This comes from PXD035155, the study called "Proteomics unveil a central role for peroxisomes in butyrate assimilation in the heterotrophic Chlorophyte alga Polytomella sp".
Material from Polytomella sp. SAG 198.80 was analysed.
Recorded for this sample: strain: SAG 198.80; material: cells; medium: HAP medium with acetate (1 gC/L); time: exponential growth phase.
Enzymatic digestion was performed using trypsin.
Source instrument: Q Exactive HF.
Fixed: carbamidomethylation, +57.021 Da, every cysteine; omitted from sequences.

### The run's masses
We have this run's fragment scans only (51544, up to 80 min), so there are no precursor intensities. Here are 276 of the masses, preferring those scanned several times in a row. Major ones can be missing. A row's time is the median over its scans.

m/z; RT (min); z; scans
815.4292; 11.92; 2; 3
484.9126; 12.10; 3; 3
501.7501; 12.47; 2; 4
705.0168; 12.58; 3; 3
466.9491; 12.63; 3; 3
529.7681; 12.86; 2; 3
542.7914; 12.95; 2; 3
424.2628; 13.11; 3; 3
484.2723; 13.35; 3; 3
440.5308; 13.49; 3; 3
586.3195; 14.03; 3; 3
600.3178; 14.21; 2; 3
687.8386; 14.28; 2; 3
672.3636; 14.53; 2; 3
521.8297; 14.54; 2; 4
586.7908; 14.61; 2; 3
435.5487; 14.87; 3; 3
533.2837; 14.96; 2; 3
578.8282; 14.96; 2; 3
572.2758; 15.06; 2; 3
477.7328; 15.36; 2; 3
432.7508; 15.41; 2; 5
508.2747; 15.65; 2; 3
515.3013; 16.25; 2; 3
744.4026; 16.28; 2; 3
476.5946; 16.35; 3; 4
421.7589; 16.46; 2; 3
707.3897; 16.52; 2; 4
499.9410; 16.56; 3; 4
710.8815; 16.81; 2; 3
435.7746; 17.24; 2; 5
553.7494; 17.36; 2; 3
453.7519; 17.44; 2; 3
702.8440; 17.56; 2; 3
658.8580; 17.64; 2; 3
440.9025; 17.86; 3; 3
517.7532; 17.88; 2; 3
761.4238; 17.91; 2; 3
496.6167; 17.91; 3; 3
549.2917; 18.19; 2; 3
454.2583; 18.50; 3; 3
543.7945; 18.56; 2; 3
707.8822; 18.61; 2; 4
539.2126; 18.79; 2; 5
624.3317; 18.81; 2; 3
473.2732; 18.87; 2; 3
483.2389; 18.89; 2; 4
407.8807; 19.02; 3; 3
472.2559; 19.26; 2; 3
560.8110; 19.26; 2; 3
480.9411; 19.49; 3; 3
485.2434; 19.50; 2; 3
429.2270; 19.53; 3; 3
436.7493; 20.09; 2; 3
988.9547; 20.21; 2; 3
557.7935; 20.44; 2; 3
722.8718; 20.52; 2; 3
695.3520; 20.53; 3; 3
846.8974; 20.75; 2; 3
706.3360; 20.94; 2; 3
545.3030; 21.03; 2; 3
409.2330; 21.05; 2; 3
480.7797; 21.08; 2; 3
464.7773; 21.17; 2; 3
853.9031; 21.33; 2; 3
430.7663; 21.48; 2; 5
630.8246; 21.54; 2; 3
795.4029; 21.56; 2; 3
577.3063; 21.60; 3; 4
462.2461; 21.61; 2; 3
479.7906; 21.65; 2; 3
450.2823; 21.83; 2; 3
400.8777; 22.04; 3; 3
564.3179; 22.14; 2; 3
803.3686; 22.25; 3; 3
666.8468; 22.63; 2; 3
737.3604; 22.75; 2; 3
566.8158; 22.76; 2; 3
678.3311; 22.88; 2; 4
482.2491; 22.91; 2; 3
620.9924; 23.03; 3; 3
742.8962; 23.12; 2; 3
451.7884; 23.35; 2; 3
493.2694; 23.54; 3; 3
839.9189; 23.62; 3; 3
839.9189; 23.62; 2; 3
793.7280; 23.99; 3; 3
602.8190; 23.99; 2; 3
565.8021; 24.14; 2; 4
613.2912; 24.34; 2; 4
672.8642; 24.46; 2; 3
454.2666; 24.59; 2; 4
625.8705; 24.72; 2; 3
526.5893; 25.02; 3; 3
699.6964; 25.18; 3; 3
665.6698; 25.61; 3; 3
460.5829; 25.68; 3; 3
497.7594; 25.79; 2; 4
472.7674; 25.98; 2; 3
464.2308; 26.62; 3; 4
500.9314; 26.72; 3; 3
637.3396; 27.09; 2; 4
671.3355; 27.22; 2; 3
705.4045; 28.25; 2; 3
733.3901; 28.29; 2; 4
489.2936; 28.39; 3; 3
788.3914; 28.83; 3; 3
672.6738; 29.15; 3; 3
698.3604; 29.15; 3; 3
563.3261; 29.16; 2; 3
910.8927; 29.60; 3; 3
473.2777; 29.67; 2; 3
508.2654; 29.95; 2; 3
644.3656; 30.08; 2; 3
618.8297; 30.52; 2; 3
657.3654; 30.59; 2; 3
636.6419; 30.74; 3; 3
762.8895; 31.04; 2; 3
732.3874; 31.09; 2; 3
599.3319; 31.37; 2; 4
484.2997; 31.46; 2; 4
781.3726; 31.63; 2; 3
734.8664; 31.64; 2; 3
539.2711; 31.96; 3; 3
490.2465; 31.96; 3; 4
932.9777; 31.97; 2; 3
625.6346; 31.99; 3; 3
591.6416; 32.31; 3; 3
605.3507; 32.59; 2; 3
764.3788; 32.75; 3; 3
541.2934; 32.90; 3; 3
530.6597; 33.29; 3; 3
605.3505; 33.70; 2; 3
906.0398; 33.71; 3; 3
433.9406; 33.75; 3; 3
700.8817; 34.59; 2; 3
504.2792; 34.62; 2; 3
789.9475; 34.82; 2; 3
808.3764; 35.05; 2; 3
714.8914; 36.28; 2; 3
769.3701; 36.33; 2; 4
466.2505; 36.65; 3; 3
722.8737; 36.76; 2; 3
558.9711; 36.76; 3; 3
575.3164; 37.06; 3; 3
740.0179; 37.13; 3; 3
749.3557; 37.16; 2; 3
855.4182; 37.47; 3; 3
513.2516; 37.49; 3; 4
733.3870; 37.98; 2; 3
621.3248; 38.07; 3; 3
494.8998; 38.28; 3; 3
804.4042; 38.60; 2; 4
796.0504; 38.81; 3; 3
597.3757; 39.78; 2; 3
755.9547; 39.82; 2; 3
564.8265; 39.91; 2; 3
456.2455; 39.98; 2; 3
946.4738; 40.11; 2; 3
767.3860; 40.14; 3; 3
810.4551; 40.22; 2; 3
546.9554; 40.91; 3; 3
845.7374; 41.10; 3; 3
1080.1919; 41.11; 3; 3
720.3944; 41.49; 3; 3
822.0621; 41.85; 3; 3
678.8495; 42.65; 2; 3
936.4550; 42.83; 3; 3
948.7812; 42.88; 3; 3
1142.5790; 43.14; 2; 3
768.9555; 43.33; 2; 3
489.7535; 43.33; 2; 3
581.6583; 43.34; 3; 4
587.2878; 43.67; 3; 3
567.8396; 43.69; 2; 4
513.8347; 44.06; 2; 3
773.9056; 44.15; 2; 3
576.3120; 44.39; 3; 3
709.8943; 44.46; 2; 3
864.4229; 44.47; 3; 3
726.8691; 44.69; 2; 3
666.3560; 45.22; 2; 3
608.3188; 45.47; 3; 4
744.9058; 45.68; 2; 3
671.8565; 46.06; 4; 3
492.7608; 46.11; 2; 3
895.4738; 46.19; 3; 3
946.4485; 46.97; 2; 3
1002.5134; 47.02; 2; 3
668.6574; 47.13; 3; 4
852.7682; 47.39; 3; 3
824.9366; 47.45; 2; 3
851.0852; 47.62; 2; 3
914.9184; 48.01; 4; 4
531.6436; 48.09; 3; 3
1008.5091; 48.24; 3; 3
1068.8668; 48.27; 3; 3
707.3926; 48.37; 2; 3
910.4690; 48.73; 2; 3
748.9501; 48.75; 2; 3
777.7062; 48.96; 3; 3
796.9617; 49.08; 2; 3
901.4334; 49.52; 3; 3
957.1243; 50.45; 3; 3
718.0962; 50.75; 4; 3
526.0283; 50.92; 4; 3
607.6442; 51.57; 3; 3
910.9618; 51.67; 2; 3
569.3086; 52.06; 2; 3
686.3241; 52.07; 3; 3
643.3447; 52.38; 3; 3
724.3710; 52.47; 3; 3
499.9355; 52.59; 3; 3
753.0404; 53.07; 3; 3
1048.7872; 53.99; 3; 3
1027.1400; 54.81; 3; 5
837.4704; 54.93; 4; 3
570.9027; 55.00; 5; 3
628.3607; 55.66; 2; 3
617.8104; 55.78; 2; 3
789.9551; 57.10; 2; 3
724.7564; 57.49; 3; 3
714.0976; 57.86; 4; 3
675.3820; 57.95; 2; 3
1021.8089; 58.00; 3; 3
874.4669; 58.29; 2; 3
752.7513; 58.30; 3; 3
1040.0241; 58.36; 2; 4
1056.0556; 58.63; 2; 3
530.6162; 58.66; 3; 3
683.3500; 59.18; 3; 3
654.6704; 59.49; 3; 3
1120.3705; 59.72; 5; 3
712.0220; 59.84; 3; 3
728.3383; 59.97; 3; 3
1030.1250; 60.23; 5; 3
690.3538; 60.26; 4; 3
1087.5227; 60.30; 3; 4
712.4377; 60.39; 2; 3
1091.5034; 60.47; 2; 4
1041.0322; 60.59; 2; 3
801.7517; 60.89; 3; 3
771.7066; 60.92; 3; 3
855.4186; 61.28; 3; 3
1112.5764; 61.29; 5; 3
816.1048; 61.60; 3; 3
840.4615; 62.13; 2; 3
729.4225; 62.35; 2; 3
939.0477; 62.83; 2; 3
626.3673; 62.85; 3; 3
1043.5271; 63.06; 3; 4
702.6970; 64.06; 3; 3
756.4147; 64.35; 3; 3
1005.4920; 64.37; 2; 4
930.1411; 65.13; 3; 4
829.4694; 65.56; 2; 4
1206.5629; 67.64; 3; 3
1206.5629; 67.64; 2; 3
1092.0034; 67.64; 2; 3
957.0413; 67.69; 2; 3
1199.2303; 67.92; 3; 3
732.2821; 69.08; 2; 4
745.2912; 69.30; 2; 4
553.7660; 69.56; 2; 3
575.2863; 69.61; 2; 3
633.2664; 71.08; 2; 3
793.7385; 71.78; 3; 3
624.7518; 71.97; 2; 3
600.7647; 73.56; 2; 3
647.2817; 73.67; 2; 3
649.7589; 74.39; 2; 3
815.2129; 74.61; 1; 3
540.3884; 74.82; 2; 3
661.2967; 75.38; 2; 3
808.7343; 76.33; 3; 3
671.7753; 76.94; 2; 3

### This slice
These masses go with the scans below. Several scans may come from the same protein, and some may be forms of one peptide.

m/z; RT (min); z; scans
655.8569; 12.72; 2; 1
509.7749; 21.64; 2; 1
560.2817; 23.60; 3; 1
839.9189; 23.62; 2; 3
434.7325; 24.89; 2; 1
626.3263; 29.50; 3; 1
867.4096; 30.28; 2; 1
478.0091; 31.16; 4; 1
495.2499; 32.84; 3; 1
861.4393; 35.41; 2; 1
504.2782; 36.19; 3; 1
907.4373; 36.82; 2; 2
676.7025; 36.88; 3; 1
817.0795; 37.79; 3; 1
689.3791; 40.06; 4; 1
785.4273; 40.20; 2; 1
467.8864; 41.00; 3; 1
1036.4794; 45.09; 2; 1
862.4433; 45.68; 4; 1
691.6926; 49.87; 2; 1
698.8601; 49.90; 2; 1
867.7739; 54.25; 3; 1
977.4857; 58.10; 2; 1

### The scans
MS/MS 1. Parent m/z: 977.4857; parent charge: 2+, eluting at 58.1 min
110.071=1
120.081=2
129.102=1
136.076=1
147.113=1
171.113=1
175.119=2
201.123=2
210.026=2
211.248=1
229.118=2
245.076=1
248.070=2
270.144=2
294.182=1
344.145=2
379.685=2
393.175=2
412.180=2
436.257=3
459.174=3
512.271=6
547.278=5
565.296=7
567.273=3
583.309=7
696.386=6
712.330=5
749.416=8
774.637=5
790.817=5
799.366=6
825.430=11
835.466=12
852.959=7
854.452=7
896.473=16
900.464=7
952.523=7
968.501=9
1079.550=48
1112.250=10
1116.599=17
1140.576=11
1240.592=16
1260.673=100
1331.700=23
Peaks accounted for:
| m/z | ion |
|---|---|
| 147.113 | y1 |
| 294.182 | y2 |
| 436.257 | y4 |
| 565.296 | y5 |
| 749.416 | y7 |
| 1260.673 | y12 |
| 1331.700 | y13 |
| 248.070 | b2 |
| 129.102 | y1-H2O |
| 547.278 | y5-H2O |
| 270.144 | internal PAT |
| 512.271 | internal PATLE |
| 583.309 | internal PATLEA |
| 120.081 | immonium F |
Candidate: SCSSSLAPATLEALEAAFK isolated at M+1 [0.90]
Protein: 2-hydroxyacyl-CoA lyase (PPAR00522_LOCUS4800, A0A7S0UUS4, Polytomella parva)

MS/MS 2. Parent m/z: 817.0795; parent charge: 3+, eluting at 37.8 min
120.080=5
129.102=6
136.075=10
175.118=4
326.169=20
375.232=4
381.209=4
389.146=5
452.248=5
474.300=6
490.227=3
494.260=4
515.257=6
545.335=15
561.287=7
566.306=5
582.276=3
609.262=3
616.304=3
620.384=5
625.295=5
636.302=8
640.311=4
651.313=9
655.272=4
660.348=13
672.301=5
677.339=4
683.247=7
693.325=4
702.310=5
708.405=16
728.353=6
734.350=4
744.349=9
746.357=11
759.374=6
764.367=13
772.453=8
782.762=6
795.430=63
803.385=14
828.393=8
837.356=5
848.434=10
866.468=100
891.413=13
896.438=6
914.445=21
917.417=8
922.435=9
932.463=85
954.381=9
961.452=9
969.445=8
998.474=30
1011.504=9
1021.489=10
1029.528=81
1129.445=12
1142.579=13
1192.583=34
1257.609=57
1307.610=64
Peaks accounted for:
| m/z | ion |
|---|---|
| 175.118 | y1 |
| 375.232 | y3 |
| 474.300 | y4 |
| 545.335 | y5 |
| 708.405 | y6 |
| 795.430 | y7 |
| 866.468 | y8 |
| 1192.583 | y10 |
| 1307.610 | y11 |
| 759.374 | y13^2 |
| 677.339 | b7 |
| 764.367 | b8 |
| 932.463 | b10 |
| 1029.528 | b11 |
| 515.257 | b11^2 |
| 1142.579 | b12 |
| 1257.609 | b13 |
| 746.357 | b8-H2O |
| 914.445 | b10-H2O |
| 1011.504 | b11-H2O |
| 326.169 | internal PLD |
| 494.260 | internal PAPLD |
| 136.075 | immonium Y |
Candidate: KLSSSSSSPAPLDYYASYAVISR [0.99]
Protein: 2-hydroxyacyl-CoA lyase (PPAR00522_LOCUS4800, A0A7S0UUS4, Polytomella parva)

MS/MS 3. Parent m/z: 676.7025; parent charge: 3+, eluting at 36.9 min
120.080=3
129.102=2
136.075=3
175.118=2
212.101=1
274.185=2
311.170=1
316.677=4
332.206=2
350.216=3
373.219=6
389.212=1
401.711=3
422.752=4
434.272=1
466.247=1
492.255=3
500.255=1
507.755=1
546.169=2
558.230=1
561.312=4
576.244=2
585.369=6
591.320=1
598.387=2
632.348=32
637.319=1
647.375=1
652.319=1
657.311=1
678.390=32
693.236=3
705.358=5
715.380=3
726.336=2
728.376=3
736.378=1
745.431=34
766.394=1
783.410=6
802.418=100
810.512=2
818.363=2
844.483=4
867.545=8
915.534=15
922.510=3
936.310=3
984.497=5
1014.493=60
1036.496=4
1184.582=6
Peaks accounted for:
| m/z | ion |
|---|---|
| 175.118 | y1 |
| 492.255 | y4 |
| 591.320 | y5 |
| 705.358 | y6 |
| 802.418 | y7 |
| 401.711 | y7^2 |
| 1014.493 | y9 |
| 507.755 | y9^2 |
| 350.216 | b3 |
| 561.312 | b5 |
| 632.348 | b6 |
| 316.677 | b6^2 |
| 745.431 | b7 |
| 373.219 | b7^2 |
| 422.752 | b8^2 |
| 915.534 | b9 |
| 332.206 | b3-H2O |
| 212.101 | internal PN |
| 311.170 | internal VPN |
Candidate: HIVPNALVAVPDPNVSVMR [0.99]
Protein: Phosphoribosylaminoimidazole-succinocarboxamide synthase, chloroplastic (PPAR00522_LOCUS7630, A0A7S0UT39, Polytomella parva)

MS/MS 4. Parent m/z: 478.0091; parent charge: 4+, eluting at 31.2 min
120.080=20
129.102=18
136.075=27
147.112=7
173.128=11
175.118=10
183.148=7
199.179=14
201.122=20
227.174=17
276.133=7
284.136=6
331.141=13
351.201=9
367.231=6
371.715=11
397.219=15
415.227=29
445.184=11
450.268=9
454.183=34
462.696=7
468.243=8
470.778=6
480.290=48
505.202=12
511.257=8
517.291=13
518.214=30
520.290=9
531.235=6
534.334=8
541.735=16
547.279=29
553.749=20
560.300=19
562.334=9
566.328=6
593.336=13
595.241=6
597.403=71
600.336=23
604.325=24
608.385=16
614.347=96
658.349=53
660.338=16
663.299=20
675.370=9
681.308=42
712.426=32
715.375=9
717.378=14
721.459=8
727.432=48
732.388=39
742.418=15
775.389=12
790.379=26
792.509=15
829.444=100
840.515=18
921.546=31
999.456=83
Peaks accounted for:
| m/z | ion |
|---|---|
| 147.112 | y1 |
| 480.290 | y4 |
| 608.385 | y5 |
| 792.509 | y7 |
| 921.546 | y8 |
| 276.133 | b3 |
| 129.102 | y1-H2O |
| 566.328 | y10-NH3^2 |
| 120.080 | immonium F |
Candidate: GAFQELDQVEALKPHVK [0.90]
Protein: 2-hydroxyacyl-CoA lyase (PPAR00522_LOCUS4800, A0A7S0UUS4, Polytomella parva)

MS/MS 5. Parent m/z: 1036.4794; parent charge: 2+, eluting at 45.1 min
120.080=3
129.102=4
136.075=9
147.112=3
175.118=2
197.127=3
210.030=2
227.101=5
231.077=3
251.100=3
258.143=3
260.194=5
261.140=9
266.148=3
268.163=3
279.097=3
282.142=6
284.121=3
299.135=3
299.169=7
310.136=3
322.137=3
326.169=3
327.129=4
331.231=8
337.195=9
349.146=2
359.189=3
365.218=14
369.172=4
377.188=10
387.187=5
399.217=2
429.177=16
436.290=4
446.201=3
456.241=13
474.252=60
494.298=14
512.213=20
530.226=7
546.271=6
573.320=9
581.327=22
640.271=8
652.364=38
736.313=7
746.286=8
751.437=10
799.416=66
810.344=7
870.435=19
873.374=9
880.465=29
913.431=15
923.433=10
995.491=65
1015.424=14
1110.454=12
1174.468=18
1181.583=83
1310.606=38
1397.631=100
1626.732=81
Peaks accounted for:
| m/z | ion |
|---|---|
| 147.112 | y1 |
| 260.194 | y2 |
| 331.231 | y3 |
| 494.298 | y4 |
| 581.327 | y5 |
| 652.364 | y6 |
| 751.437 | y7 |
| 880.465 | y8 |
| 995.491 | y9 |
| 1181.583 | y10 |
| 1310.606 | y11 |
| 1397.631 | y12 |
| 1626.732 | y14 |
| 299.169 | b3 |
| 446.201 | b4 |
| 129.102 | y1-H2O |
| 282.142 | b3-NH3 |
| 429.177 | b4-NH3 |
| 530.226 | b5-NH3 |
| 873.374 | b8-H2O |
| 1174.468 | b10-H2O |
| 251.100 | internal SY |
| 258.143 | internal VAS |
| 322.137 | internal ASY |
| 387.187 | internal EVAS |
| 136.075 | immonium Y |
Candidate: QGLM[Oxidation]TQSEWDEVASYALK [0.99]
Protein: Phosphoribosylaminoimidazole-succinocarboxamide synthase, chloroplastic (PPAR00522_LOCUS7630, A0A7S0UT39, Polytomella parva)

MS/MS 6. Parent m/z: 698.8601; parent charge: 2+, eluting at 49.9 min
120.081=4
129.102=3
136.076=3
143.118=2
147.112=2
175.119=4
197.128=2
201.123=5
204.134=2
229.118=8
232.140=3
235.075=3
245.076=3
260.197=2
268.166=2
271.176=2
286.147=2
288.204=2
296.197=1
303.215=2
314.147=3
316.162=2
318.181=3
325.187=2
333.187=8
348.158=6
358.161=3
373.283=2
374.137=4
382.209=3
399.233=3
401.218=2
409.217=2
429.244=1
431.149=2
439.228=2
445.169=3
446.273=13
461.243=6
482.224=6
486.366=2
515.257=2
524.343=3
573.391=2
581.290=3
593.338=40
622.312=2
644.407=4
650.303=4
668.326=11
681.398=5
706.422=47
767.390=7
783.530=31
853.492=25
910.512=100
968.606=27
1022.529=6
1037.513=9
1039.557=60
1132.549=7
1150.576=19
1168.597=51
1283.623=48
Peaks accounted for:
| m/z | ion |
|---|---|
| 175.119 | y1 |
| 232.140 | y2 |
| 333.187 | y3 |
| 446.273 | y4 |
| 593.338 | y5 |
| 706.422 | y6 |
| 853.492 | y7 |
| 910.512 | y8 |
| 1039.557 | y9 |
| 1168.597 | y10 |
| 1283.623 | y11 |
| 229.118 | b2 |
| 358.161 | b3 |
| 316.162 | y3-NH3 |
| 429.244 | y4-NH3 |
| 1022.529 | y9-NH3 |
| 1150.576 | y10-H2O |
| 201.123 | a2 |
| 245.076 | internal DE |
| 318.181 | internal GFL |
| 120.081 | immonium F |
Candidate: LDEEGFLFLTGR [0.99]
Protein: 2-hydroxyacyl-CoA lyase (PPAR00522_LOCUS4800, A0A7S0UUS4, Polytomella parva)

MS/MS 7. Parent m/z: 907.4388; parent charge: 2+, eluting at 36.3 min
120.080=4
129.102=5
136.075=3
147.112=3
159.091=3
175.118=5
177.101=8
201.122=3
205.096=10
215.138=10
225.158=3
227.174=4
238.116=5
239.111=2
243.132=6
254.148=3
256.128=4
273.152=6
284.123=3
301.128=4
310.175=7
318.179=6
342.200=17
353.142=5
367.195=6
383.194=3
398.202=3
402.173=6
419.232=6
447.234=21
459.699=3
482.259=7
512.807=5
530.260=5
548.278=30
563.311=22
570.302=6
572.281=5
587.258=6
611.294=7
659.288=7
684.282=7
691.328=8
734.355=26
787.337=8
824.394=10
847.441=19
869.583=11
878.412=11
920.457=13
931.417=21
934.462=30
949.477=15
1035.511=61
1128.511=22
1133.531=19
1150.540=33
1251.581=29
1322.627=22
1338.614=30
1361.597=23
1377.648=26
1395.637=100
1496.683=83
Peaks accounted for:
| m/z | ion |
|---|---|
| 147.112 | y1 |
| 310.175 | y2 |
| 447.234 | y3 |
| 548.278 | y4 |
| 734.355 | y5 |
| 847.441 | y6 |
| 934.462 | y7 |
| 1035.511 | y8 |
| 1150.540 | y9 |
| 1251.581 | y10 |
| 1338.614 | y11 |
| 1395.637 | y12 |
| 1496.683 | y13 |
| 205.096 | b2 |
| 318.179 | b3 |
| 419.232 | b4 |
| 129.102 | y1-H2O |
| 530.260 | y4-H2O |
| 1133.531 | y9-NH3 |
| 1377.648 | y12-H2O |
| 177.101 | a2 |
| 201.122 | internal SL |
| 215.138 | internal LT |
| 239.111 | internal TH |
| 301.128 | internal HY |
| 402.173 | internal THY |
| 120.080 | immonium F |
| 136.075 | immonium Y |
| 159.091 | immonium W |
Candidate: GFLTGSTDTSLWTHYK [0.99]
Protein: Phosphoribosylaminoimidazole-succinocarboxamide synthase, chloroplastic (PPAR00522_LOCUS7630, A0A7S0UT39, Polytomella parva)

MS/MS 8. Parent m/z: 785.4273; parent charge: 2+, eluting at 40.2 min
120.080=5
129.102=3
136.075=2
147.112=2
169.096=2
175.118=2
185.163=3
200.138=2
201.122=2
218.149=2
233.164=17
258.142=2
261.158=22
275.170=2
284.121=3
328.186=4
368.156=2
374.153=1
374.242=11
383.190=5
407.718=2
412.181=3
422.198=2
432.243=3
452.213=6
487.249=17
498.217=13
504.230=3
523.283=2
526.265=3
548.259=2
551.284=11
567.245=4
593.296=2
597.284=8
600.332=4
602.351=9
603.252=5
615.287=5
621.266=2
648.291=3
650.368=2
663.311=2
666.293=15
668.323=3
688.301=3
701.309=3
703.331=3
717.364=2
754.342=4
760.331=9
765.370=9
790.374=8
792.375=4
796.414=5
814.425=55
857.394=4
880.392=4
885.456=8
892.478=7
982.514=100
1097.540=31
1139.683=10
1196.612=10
Peaks accounted for:
| m/z | ion |
|---|---|
| 147.112 | y1 |
| 218.149 | y2 |
| 432.243 | y4 |
| 602.351 | y6 |
| 814.425 | y8 |
| 407.718 | y8^2 |
| 885.456 | y9 |
| 982.514 | y10 |
| 1097.540 | y11 |
| 1196.612 | y12 |
| 261.158 | b2 |
| 374.242 | b3 |
| 129.102 | y1-H2O |
| 200.138 | y2-H2O |
| 201.122 | y2-NH3 |
| 796.414 | y8-H2O |
| 233.164 | a2 |
| 169.096 | internal PA |
| 284.121 | internal DPA |
| 328.186 | internal LVD |
| 383.190 | internal VDPA |
| 452.213 | internal PAPDA |
| 498.217 | internal PDAVD |
| 597.284 | internal PDAVDV |
| 120.080 | immonium F |
Candidate: FILVDPAPDAVDVAK [0.99]
Protein: 2-hydroxyacyl-CoA lyase (PPAR00522_LOCUS4800, A0A7S0UUS4, Polytomella parva)

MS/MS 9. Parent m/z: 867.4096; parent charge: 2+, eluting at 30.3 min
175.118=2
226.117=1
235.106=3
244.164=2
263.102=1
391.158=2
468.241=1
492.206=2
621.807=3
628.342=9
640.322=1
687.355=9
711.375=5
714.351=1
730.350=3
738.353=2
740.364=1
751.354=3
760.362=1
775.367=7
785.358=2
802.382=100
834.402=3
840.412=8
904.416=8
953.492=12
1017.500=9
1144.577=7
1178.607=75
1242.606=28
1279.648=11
Peaks accounted for:
| m/z | ion |
|---|---|
| 175.118 | y1 |
| 628.342 | y5 |
| 775.367 | y6 |
| 904.416 | y7 |
| 1017.500 | y8 |
| 1242.606 | y10 |
| 621.807 | y10^2 |
| 263.102 | b2 |
| 391.158 | b3 |
| 492.206 | b4 |
| 711.375 | y6-CH4SO |
| 840.412 | y7-CH4SO |
| 1178.607 | y10-CH4SO |
| 1279.648 | y11-CH4SO |
| 235.106 | a2 |
| 468.241 | internal PQLE |
Candidate: DFQTPQLEM[Oxidation]PLQDR [0.99]
Protein: Phosphoribosylaminoimidazole-succinocarboxamide synthase, chloroplastic (PPAR00522_LOCUS7630, A0A7S0UT39, Polytomella parva)

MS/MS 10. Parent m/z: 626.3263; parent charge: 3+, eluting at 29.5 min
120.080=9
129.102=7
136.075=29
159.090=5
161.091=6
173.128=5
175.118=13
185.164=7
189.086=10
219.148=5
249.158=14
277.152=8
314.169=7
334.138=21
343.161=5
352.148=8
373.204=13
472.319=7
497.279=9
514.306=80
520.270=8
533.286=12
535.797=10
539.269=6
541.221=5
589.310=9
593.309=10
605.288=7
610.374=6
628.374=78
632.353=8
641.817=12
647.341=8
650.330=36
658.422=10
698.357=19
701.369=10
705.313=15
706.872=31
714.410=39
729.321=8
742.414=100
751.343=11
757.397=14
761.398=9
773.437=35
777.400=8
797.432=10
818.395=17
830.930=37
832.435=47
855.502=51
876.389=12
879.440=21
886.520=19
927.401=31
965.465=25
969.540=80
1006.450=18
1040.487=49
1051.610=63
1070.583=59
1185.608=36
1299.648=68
Peaks accounted for:
| m/z | ion |
|---|---|
| 175.118 | y1 |
| 514.306 | y4 |
| 742.414 | y6 |
| 855.502 | y7 |
| 969.540 | y8 |
| 1070.583 | y9 |
| 535.797 | y9^2 |
| 1185.608 | y10 |
| 593.309 | y10^2 |
| 1299.648 | y11 |
| 650.330 | y11^2 |
| 706.872 | y12^2 |
| 189.086 | b2 |
| 352.148 | b3 |
| 497.279 | y4-NH3 |
| 641.817 | y11-NH3^2 |
| 698.357 | y12-NH3^2 |
| 334.138 | b3-H2O |
| 161.091 | a2 |
| 249.158 | internal YL-CO |
| 277.152 | internal YL |
| 136.075 | immonium Y |
Candidate: TSYLLNDTNLDLPNKR [0.99]
Protein: Phosphoribosylaminoimidazole-succinocarboxamide synthase, chloroplastic (PPAR00522_LOCUS7630, A0A7S0UT39, Polytomella parva)

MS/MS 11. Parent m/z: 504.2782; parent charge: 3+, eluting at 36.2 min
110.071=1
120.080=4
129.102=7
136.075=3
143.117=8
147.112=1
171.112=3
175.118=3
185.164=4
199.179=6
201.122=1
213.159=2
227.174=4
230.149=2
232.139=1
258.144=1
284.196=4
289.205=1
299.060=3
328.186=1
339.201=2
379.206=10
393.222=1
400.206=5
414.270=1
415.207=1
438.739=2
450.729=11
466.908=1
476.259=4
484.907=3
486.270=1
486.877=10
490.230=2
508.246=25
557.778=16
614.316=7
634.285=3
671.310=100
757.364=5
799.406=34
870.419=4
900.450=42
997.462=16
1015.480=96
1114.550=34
Peaks accounted for:
| m/z | ion |
|---|---|
| 175.118 | y1 |
| 232.139 | y2 |
| 379.206 | y3 |
| 508.246 | y4 |
| 671.310 | y5 |
| 799.406 | y6 |
| 400.206 | y6^2 |
| 900.450 | y7 |
| 450.729 | y7^2 |
| 1015.480 | y8 |
| 1114.550 | y9 |
| 557.778 | y9^2 |
| 614.316 | y10^2 |
| 171.112 | b2 |
| 284.196 | b3 |
| 997.462 | y8-H2O |
| 143.117 | a2 |
| 185.164 | internal LV-CO |
| 199.179 | internal LL-CO |
| 213.159 | internal LV |
| 227.174 | internal LL |
| 230.149 | internal TK |
| 328.186 | internal LVD |
| 120.080 | immonium F |
| 136.075 | immonium Y |
Candidate: GLLLVDTKYEFGR [0.99]
Protein: Phosphoribosylaminoimidazole-succinocarboxamide synthase, chloroplastic (PPAR00522_LOCUS7630, A0A7S0UT39, Polytomella parva)

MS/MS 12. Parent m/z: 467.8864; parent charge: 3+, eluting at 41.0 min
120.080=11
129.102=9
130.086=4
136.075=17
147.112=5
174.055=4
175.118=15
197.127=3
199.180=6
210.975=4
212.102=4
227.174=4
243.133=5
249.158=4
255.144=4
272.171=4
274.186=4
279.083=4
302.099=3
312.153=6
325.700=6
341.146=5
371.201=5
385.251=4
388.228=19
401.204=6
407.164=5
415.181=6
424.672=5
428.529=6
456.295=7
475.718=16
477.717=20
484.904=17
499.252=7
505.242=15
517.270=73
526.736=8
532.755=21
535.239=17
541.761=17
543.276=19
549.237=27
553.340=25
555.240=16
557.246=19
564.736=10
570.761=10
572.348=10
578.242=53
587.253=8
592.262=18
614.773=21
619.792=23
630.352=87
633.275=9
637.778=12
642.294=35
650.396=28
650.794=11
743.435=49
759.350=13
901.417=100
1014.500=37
Peaks accounted for:
| m/z | ion |
|---|---|
| 175.118 | y1 |
| 901.417 | y7 |
| 557.246 | b10^2 |
| 642.294 | y5-NH3 |
| 564.736 | y9-NH3^2 |
| 120.080 | b3-H2O^2 |
Candidate: KGAEDQNQNQNR [0.45] / anything else [0.55]
Protein: Uncharacterized protein (PPAR00522_LOCUS9202, A0A7S0YIX2, Polytomella parva), if the peptide is right

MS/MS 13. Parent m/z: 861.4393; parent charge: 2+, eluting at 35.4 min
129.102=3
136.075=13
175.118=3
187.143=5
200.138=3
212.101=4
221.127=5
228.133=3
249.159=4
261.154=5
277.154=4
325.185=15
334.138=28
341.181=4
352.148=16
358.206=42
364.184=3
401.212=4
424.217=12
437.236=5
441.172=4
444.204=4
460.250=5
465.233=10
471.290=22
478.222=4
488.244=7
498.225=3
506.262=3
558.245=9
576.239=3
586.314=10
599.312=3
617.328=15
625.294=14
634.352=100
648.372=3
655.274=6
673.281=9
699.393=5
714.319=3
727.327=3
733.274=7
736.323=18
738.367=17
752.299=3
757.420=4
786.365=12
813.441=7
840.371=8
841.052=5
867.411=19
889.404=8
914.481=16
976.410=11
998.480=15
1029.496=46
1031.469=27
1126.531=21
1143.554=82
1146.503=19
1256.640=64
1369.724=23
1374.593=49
Peaks accounted for:
| m/z | ion |
|---|---|
| 261.154 | y2 |
| 358.206 | y3 |
| 471.290 | y4 |
| 586.314 | y5 |
| 699.393 | y6 |
| 813.441 | y7 |
| 914.481 | y8 |
| 1143.554 | y10 |
| 1256.640 | y11 |
| 1369.724 | y12 |
| 352.148 | b3 |
| 465.233 | b4 |
| 129.102 | y1-H2O |
| 341.181 | y3-NH3 |
| 1126.531 | y10-NH3 |
| 334.138 | b3-H2O |
| 437.236 | a4 |
| 200.138 | internal LN-CO |
| 212.101 | internal PN |
| 228.133 | internal LN |
| 249.159 | internal YL-CO |
| 277.154 | internal YL |
| 325.185 | internal LPN |
| 364.184 | internal SYL |
| 444.204 | internal LNDT |
| 136.075 | immonium Y |
Candidate: TSYLLNDTNLDLPNK isolated at M+1 [0.99]
Protein: Phosphoribosylaminoimidazole-succinocarboxamide synthase, chloroplastic (PPAR00522_LOCUS7630, A0A7S0UT39, Polytomella parva)

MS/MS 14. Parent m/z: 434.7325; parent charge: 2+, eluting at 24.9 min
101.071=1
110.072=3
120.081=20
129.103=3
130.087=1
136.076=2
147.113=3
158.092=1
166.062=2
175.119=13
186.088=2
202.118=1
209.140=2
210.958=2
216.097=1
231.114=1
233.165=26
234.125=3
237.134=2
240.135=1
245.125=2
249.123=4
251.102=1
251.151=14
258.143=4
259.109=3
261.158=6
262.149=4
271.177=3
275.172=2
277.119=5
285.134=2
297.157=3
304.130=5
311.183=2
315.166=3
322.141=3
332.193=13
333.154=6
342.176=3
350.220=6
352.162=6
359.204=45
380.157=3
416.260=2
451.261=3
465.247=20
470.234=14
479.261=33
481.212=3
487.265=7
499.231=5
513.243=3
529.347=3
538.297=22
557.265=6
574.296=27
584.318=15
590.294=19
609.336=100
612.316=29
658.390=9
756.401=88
Peaks accounted for:
| m/z | ion |
|---|---|
| 147.113 | y1 |
| 275.172 | y2 |
| 332.193 | y3 |
| 479.261 | y4 |
| 240.135 | y4^2 |
| 261.158 | b2 |
| 129.103 | y1-H2O |
| 130.087 | y1-NH3 |
| 258.143 | y2-NH3 |
| 315.166 | y3-NH3 |
| 590.294 | y5-H2O |
| 233.165 | a2 |
| 333.154 | internal FGQ |
| 481.212 | internal FEFG |
| 101.071 | immonium Q |
| 120.081 | immonium F |
Candidate: LFEFGQK [0.80] / anything else [0.20]
Protein: Phosphoribosylaminoimidazole-succinocarboxamide synthase, chloroplastic (PPAR00522_LOCUS7630, A0A7S0UT39, Polytomella parva), if the peptide is right
Probably co-isolated: LHVDFLSQPSR (3+, m/z 433.57): y1 175.119, b2 251.151, y2 262.149, b3 350.220, y3 359.204, b4 465.247, y4 487.265, y5 574.296, b5 612.316

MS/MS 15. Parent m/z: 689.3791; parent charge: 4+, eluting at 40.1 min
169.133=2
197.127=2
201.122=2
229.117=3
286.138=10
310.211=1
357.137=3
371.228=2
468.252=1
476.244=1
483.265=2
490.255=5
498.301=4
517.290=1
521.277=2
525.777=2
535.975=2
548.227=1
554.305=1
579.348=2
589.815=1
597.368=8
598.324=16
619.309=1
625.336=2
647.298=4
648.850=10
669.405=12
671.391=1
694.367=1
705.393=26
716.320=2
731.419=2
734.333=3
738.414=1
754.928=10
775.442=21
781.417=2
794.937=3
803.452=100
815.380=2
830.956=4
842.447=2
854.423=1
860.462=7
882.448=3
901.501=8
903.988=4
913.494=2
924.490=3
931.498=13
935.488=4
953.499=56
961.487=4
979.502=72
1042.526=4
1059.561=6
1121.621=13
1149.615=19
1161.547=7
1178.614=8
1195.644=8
Peaks accounted for:
| m/z | ion |
|---|---|
| 671.391 | y6 |
| 1195.644 | y11 |
| 598.324 | y11^2 |
| 648.850 | y12^2 |
| 705.393 | y13^2 |
| 754.928 | y14^2 |
| 803.452 | y15^2 |
| 535.975 | y15^3 |
| 498.301 | b4 |
| 597.368 | b5 |
| 953.499 | b9 |
| 525.777 | b10^2 |
| 1149.615 | b11 |
| 1178.614 | y11-NH3 |
| 589.815 | y11-NH3^2 |
| 794.937 | y15-NH3^2 |
| 935.488 | b9-H2O |
| 468.252 | b9-H2O^2 |
| 1121.621 | a11 |
| 169.133 | internal VP-CO |
| 197.127 | internal VP |
| 201.122 | internal LD-CO |
| 229.117 | internal LD |
| 310.211 | internal PVL |
| 357.137 | internal PGSD |
Candidate: LRLDVPGSDPVPVLTPLGQESVGRPR [0.90]
Protein: 2-hydroxyacyl-CoA lyase (PPAR00522_LOCUS4800, A0A7S0UUS4, Polytomella parva)

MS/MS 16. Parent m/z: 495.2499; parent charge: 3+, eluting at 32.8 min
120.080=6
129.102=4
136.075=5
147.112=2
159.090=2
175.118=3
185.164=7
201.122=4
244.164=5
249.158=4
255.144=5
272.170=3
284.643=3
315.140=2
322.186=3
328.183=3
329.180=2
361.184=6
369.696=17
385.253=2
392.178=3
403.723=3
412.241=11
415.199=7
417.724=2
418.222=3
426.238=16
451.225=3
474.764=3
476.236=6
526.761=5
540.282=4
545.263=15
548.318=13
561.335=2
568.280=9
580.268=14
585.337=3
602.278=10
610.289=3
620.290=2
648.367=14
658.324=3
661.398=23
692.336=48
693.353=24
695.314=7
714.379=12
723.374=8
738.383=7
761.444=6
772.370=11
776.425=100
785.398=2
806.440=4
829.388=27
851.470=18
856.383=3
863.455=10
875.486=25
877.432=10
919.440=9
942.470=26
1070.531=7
Peaks accounted for:
| m/z | ion |
|---|---|
| 175.118 | y1 |
| 272.170 | y2 |
| 545.263 | y5 |
| 692.336 | y6 |
| 829.388 | y7 |
| 415.199 | y7^2 |
| 942.470 | y8 |
| 1070.531 | y9 |
| 255.144 | y2-NH3 |
| 526.761 | y9-H2O^2 |
| 620.290 | y10-NH3^2 |
| 120.080 | immonium F |
| 159.090 | immonium W |
Candidate: LNWQLHFGESPR [0.99]
Protein: 2-hydroxyacyl-CoA lyase (PPAR00522_LOCUS4800, A0A7S0UUS4, Polytomella parva)

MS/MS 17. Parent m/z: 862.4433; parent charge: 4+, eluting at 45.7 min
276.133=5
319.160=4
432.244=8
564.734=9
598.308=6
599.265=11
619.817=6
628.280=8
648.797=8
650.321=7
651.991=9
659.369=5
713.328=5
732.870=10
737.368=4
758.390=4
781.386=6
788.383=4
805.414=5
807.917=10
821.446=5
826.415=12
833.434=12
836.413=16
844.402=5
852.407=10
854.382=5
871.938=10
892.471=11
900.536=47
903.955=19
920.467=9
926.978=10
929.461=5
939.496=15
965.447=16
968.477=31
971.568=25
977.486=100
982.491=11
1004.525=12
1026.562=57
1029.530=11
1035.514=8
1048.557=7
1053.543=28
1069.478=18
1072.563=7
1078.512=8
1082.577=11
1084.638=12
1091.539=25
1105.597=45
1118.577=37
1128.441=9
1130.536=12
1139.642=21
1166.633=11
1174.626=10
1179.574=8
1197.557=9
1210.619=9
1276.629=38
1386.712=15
Peaks accounted for:
| m/z | ion |
|---|---|
| 432.244 | y4 |
| 821.446 | y7 |
| 892.471 | y8 |
| 1029.530 | y9 |
| 1386.712 | y13 |
| 758.390 | y14^2 |
| 807.917 | y15^2 |
| 836.413 | y16^2 |
| 871.938 | y17^2 |
| 977.486 | y19^2 |
| 651.991 | y19^3 |
| 1091.539 | y21^2 |
| 1035.514 | y30^3 |
| 713.328 | b8 |
| 826.415 | b9 |
| 939.496 | b10 |
| 1053.543 | b11 |
| 1166.633 | b12 |
| 920.467 | y18-NH3^2 |
| 968.477 | y19-H2O^2 |
Candidate: AITGEGPSLINLVIDPNAGVESGNVHAFNKPTSK [0.90]
Protein: 2-hydroxyacyl-CoA lyase (PPAR00522_LOCUS4800, A0A7S0UUS4, Polytomella parva)

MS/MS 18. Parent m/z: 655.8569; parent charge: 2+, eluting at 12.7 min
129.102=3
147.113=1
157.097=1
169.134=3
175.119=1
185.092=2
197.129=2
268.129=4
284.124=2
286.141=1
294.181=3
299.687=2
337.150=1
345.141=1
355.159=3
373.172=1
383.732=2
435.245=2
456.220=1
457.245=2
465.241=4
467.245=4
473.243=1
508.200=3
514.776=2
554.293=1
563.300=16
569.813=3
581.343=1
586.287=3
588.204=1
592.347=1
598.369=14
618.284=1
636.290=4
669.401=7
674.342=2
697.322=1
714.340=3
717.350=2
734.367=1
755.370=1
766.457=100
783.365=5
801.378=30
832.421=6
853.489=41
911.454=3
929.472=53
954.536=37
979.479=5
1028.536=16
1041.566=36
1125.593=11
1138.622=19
Peaks accounted for:
| m/z | ion |
|---|---|
| 175.119 | y1 |
| 598.369 | y6 |
| 669.401 | y7 |
| 766.457 | y8 |
| 383.732 | y8^2 |
| 853.489 | y9 |
| 954.536 | y10 |
| 1041.566 | y11 |
| 1138.622 | y12 |
| 569.813 | y12^2 |
| 581.343 | y6-NH3 |
| 157.097 | internal PS-CO |
| 185.092 | internal PS |
| 268.129 | internal TPS-H2O |
| 286.141 | internal TPS |
| 373.172 | internal PSTS |
Candidate: ATPSTSPAPAIAAR [0.99]
Protein: 2-hydroxyacyl-CoA lyase (PPAR00522_LOCUS4800, A0A7S0UUS4, Polytomella parva)
Probably co-isolated: ADPVKSQEYFK (2+, m/z 656.33): y1 147.113, b3 284.124, y2 294.181, y3 457.245, y4 586.287, y6 801.378, y7 929.472, y8 1028.536, y9 1125.593

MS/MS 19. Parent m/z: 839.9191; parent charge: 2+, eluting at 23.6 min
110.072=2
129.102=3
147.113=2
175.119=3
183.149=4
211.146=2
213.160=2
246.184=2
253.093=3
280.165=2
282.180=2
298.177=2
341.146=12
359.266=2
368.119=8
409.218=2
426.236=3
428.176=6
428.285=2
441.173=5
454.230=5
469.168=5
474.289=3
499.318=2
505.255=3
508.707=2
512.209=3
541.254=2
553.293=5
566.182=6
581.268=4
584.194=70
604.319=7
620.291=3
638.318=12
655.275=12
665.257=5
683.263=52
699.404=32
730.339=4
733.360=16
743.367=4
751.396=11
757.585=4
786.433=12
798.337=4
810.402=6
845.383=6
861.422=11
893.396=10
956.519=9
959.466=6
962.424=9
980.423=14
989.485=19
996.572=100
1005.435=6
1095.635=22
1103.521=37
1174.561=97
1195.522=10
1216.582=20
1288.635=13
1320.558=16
Peaks accounted for:
| m/z | ion |
|---|---|
| 147.113 | y1 |
| 246.184 | y2 |
| 359.266 | y3 |
| 474.289 | y4 |
| 699.404 | y6 |
| 786.433 | y7 |
| 996.572 | y9 |
| 1095.635 | y10 |
| 469.168 | b4 |
| 584.194 | b5 |
| 683.263 | b6 |
| 893.396 | b8 |
| 980.423 | b9 |
| 1320.558 | b12 |
| 129.102 | y1-H2O |
| 566.182 | b5-H2O |
| 665.257 | b6-H2O |
| 962.424 | b9-H2O |
| 441.173 | a4 |
| 183.149 | internal PI-CO |
| 211.146 | internal PI |
| 213.160 | internal IV |
| 253.093 | internal DH |
| 280.165 | internal PIS-H2O |
| 298.177 | internal PIS |
| 341.146 | internal PQD |
| 368.119 | internal DHD |
| 426.236 | internal ISPQ |
| 428.176 | internal SPQD |
| 454.230 | internal PQDI |
| 638.318 | internal PISPQD |
| 110.072 | immonium H |
Candidate: SEDHDVPISPQDIVK [0.99]
Protein: Phosphoribosylaminoimidazole-succinocarboxamide synthase, chloroplastic (PPAR00522_LOCUS7630, A0A7S0UT39, Polytomella parva)
Probably co-isolated: FGSPIANQQEVCGIR (2+, m/z 838.42): y1 175.119, y4 505.255, y5 604.319, y7 861.422, y8 989.485, y9 1103.521, y10 1174.561

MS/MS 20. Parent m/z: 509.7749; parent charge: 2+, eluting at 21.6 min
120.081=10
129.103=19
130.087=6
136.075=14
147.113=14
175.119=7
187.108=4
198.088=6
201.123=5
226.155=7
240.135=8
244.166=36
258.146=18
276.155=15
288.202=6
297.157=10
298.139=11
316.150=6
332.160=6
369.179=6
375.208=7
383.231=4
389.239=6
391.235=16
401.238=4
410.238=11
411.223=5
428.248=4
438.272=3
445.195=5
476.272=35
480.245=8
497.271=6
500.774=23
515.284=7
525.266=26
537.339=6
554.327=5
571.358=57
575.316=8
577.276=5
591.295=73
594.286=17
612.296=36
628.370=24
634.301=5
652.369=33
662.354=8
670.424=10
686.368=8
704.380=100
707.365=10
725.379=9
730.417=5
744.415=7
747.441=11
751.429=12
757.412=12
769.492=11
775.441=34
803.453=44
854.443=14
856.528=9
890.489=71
Peaks accounted for:
| m/z | ion |
|---|---|
| 147.113 | y1 |
| 276.155 | y2 |
| 389.239 | y3 |
| 476.272 | y4 |
| 591.295 | y5 |
| 704.380 | y6 |
| 803.453 | y7 |
| 890.489 | y8 |
| 428.248 | b4 |
| 129.103 | y1-H2O |
| 130.087 | y1-NH3 |
| 258.146 | y2-H2O |
| 686.368 | y6-H2O |
| 198.088 | b2-H2O |
| 297.157 | b3-H2O |
| 298.139 | b3-NH3 |
| 410.238 | b4-H2O |
| 411.223 | b4-NH3 |
| 525.266 | b5-H2O |
| 612.296 | b6-H2O |
| 725.379 | b7-H2O |
| 500.774 | p-H2O^2 |
| 187.108 | internal SV |
| 201.123 | internal SI |
| 316.150 | internal LDS |
| 445.195 | internal DSIE |
Candidate: QSVLDSIEK [0.99]
Protein: Phosphoribosylaminoimidazole-succinocarboxamide synthase, chloroplastic (PPAR00522_LOCUS7630, A0A7S0UT39, Polytomella parva)

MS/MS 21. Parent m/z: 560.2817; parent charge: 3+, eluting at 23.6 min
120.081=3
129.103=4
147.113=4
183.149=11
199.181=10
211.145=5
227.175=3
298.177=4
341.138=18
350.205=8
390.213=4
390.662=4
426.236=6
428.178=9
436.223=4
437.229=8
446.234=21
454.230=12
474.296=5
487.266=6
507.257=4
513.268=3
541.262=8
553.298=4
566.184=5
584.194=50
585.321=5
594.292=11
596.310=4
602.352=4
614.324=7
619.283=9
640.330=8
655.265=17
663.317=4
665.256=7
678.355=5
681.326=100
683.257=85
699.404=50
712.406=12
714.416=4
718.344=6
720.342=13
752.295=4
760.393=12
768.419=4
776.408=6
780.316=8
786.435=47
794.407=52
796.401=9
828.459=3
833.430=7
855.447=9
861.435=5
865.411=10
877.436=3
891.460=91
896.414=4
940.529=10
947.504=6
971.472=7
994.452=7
Same neutral mass as scan 19, at another charge and at about the same time. Recurring here: that scan's b5, b6, y1, y4, y6 and y7.
Peaks accounted for:
| m/z | ion |
|---|---|
| 147.113 | y1 |
| 474.296 | y4 |
| 602.352 | y5 |
| 699.404 | y6 |
| 350.205 | y6^2 |
| 786.435 | y7 |
| 796.401 | y14^2 |
| 584.194 | b5 |
| 683.257 | b6 |
| 780.316 | b7 |
| 390.662 | b7^2 |
| 129.103 | y1-H2O |
| 585.321 | y5-NH3 |
| 768.419 | y7-H2O |
| 566.184 | b5-H2O |
| 665.256 | b6-H2O |
| 655.265 | a6 |
| 298.177 | internal PIS |
| 426.236 | internal ISPQ |
| 428.178 | internal SPQD |
| 454.230 | internal PQDI |
| 553.298 | internal PQDIV |
Candidate: SEDHDVPISPQDIVK [0.99]
Protein: Phosphoribosylaminoimidazole-succinocarboxamide synthase, chloroplastic (PPAR00522_LOCUS7630, A0A7S0UT39, Polytomella parva)

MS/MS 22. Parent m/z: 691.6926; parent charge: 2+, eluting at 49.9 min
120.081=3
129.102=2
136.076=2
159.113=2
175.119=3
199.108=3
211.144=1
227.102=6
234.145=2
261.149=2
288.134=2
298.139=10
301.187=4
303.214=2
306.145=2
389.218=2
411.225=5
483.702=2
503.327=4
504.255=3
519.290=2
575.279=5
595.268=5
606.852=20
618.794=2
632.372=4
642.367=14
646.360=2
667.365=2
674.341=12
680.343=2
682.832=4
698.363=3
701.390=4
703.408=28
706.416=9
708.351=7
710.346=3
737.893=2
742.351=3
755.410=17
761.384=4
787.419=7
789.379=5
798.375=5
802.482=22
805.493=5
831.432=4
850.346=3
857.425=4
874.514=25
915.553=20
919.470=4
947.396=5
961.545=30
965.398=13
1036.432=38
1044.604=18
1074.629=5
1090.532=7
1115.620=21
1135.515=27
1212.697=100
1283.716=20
Peaks accounted for: none made
Candidate: not identified

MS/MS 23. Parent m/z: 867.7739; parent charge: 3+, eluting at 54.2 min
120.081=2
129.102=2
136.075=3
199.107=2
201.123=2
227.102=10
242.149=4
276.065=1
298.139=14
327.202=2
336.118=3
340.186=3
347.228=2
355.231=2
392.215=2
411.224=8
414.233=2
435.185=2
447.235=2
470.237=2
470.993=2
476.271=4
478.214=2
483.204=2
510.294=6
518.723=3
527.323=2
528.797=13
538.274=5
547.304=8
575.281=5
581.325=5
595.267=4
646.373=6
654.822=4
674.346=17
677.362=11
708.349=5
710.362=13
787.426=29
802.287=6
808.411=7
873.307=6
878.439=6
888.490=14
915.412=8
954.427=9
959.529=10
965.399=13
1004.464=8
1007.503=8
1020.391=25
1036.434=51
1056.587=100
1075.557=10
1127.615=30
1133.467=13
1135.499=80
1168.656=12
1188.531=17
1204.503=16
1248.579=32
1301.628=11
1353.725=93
Peaks accounted for:
| m/z | ion |
|---|---|
| 347.228 | y3 |
| 476.271 | y4 |
| 547.304 | y5 |
| 646.373 | y6 |
| 888.490 | y8 |
| 959.529 | y9 |
| 1056.587 | y10 |
| 528.797 | y10^2 |
| 1127.615 | y11 |
| 1353.725 | y13 |
| 677.362 | y13^2 |
| 965.399 | b8 |
| 483.204 | b8^2 |
| 1036.434 | b9 |
| 518.723 | b9^2 |
| 1135.499 | b10 |
| 1248.579 | b11 |
| 129.102 | y1-H2O |
| 199.107 | internal PE-CO |
| 201.123 | internal LS |
| 227.102 | internal PE |
| 276.065 | internal CD |
| 298.139 | internal PEA |
| 340.186 | internal LPE |
| 411.224 | internal LPEA |
| 414.233 | internal KDAV |
| 575.281 | internal PYKDA |
| 581.325 | internal PAELVA |
| 595.267 | internal PEAPAE |
| 674.346 | internal PYKDAV |
| 136.075 | immonium Y |
Candidate: SVCDPYKDAVLPEAPAELVAELSK [0.99]
Protein: Phosphoribosylaminoimidazole-succinocarboxamide synthase, chloroplastic (PPAR00522_LOCUS7630, A0A7S0UT39, Polytomella parva)

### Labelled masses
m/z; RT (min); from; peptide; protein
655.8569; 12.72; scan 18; ATPSTSPAPAIAAR; 2-hydroxyacyl-CoA lyase (A0A7S0UUS4)
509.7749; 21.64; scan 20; QSVLDSIEK; Phosphoribosylaminoimidazole-succinocarboxamide synthase, chloroplastic (A0A7S0UT39)
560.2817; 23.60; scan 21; SEDHDVPISPQDIVK; Phosphoribosylaminoimidazole-succinocarboxamide synthase, chloroplastic (A0A7S0UT39)
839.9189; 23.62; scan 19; SEDHDVPISPQDIVK; Phosphoribosylaminoimidazole-succinocarboxamide synthase, chloroplastic (A0A7S0UT39)
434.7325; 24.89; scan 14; LFEFGQK (uncertain); Phosphoribosylaminoimidazole-succinocarboxamide synthase, chloroplastic (A0A7S0UT39), if the peptide is right
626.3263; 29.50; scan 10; TSYLLNDTNLDLPNKR; Phosphoribosylaminoimidazole-succinocarboxamide synthase, chloroplastic (A0A7S0UT39)
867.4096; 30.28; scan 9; DFQTPQLEM[Oxidation]PLQDR; Phosphoribosylaminoimidazole-succinocarboxamide synthase, chloroplastic (A0A7S0UT39)
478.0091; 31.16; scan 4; GAFQELDQVEALKPHVK; 2-hydroxyacyl-CoA lyase (A0A7S0UUS4)
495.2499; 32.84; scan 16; LNWQLHFGESPR; 2-hydroxyacyl-CoA lyase (A0A7S0UUS4)
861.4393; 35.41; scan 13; TSYLLNDTNLDLPNK isolated at M+1; Phosphoribosylaminoimidazole-succinocarboxamide synthase, chloroplastic (A0A7S0UT39)
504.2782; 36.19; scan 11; GLLLVDTKYEFGR; Phosphoribosylaminoimidazole-succinocarboxamide synthase, chloroplastic (A0A7S0UT39)
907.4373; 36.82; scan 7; GFLTGSTDTSLWTHYK; Phosphoribosylaminoimidazole-succinocarboxamide synthase, chloroplastic (A0A7S0UT39)
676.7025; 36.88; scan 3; HIVPNALVAVPDPNVSVMR; Phosphoribosylaminoimidazole-succinocarboxamide synthase, chloroplastic (A0A7S0UT39)
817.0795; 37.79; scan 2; KLSSSSSSPAPLDYYASYAVISR; 2-hydroxyacyl-CoA lyase (A0A7S0UUS4)
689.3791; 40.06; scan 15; LRLDVPGSDPVPVLTPLGQESVGRPR; 2-hydroxyacyl-CoA lyase (A0A7S0UUS4)
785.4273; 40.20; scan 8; FILVDPAPDAVDVAK; 2-hydroxyacyl-CoA lyase (A0A7S0UUS4)
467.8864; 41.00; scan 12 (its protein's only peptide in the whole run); KGAEDQNQNQNR (only a guess); Uncharacterized protein (A0A7S0YIX2), if the peptide is right (rests on one peptide)
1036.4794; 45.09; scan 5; QGLM[Oxidation]TQSEWDEVASYALK; Phosphoribosylaminoimidazole-succinocarboxamide synthase, chloroplastic (A0A7S0UT39)
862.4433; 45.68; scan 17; AITGEGPSLINLVIDPNAGVESGNVHAFNKPTSK; 2-hydroxyacyl-CoA lyase (A0A7S0UUS4)
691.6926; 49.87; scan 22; unknown; -
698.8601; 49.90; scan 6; LDEEGFLFLTGR; 2-hydroxyacyl-CoA lyase (A0A7S0UUS4)
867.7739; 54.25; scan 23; SVCDPYKDAVLPEAPAELVAELSK; Phosphoribosylaminoimidazole-succinocarboxamide synthase, chloroplastic (A0A7S0UT39)
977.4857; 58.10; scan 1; SCSSSLAPATLEALEAAFK isolated at M+1; 2-hydroxyacyl-CoA lyase (A0A7S0UUS4)

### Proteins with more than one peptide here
- Scans 1, 2, 4, 6, 8, 15, 16, 17 and 18: 9 peptides of 2-hydroxyacyl-CoA lyase (PPAR00522_LOCUS4800, A0A7S0UUS4, Polytomella parva). These scans cover residues 128-153, 290-308, 403-414, 678-694, 846-857, 864-878, 900-913, 934-956 and 1128-1161 of its 1162 residues.
- Scans 3, 5, 7, 9, 10, 11, 13, 19, 20, 21 and 23: 10 peptides of Phosphoribosylaminoimidazole-succinocarboxamide synthase, chloroplastic (PPAR00522_LOCUS7630, A0A7S0UT39, Polytomella parva). These scans cover residues 45-53, 56-71, 123-141, 154-169, 201-233, 246-258, 308-331 and 344-357 of its 372 residues. Scan 14 may belong here too.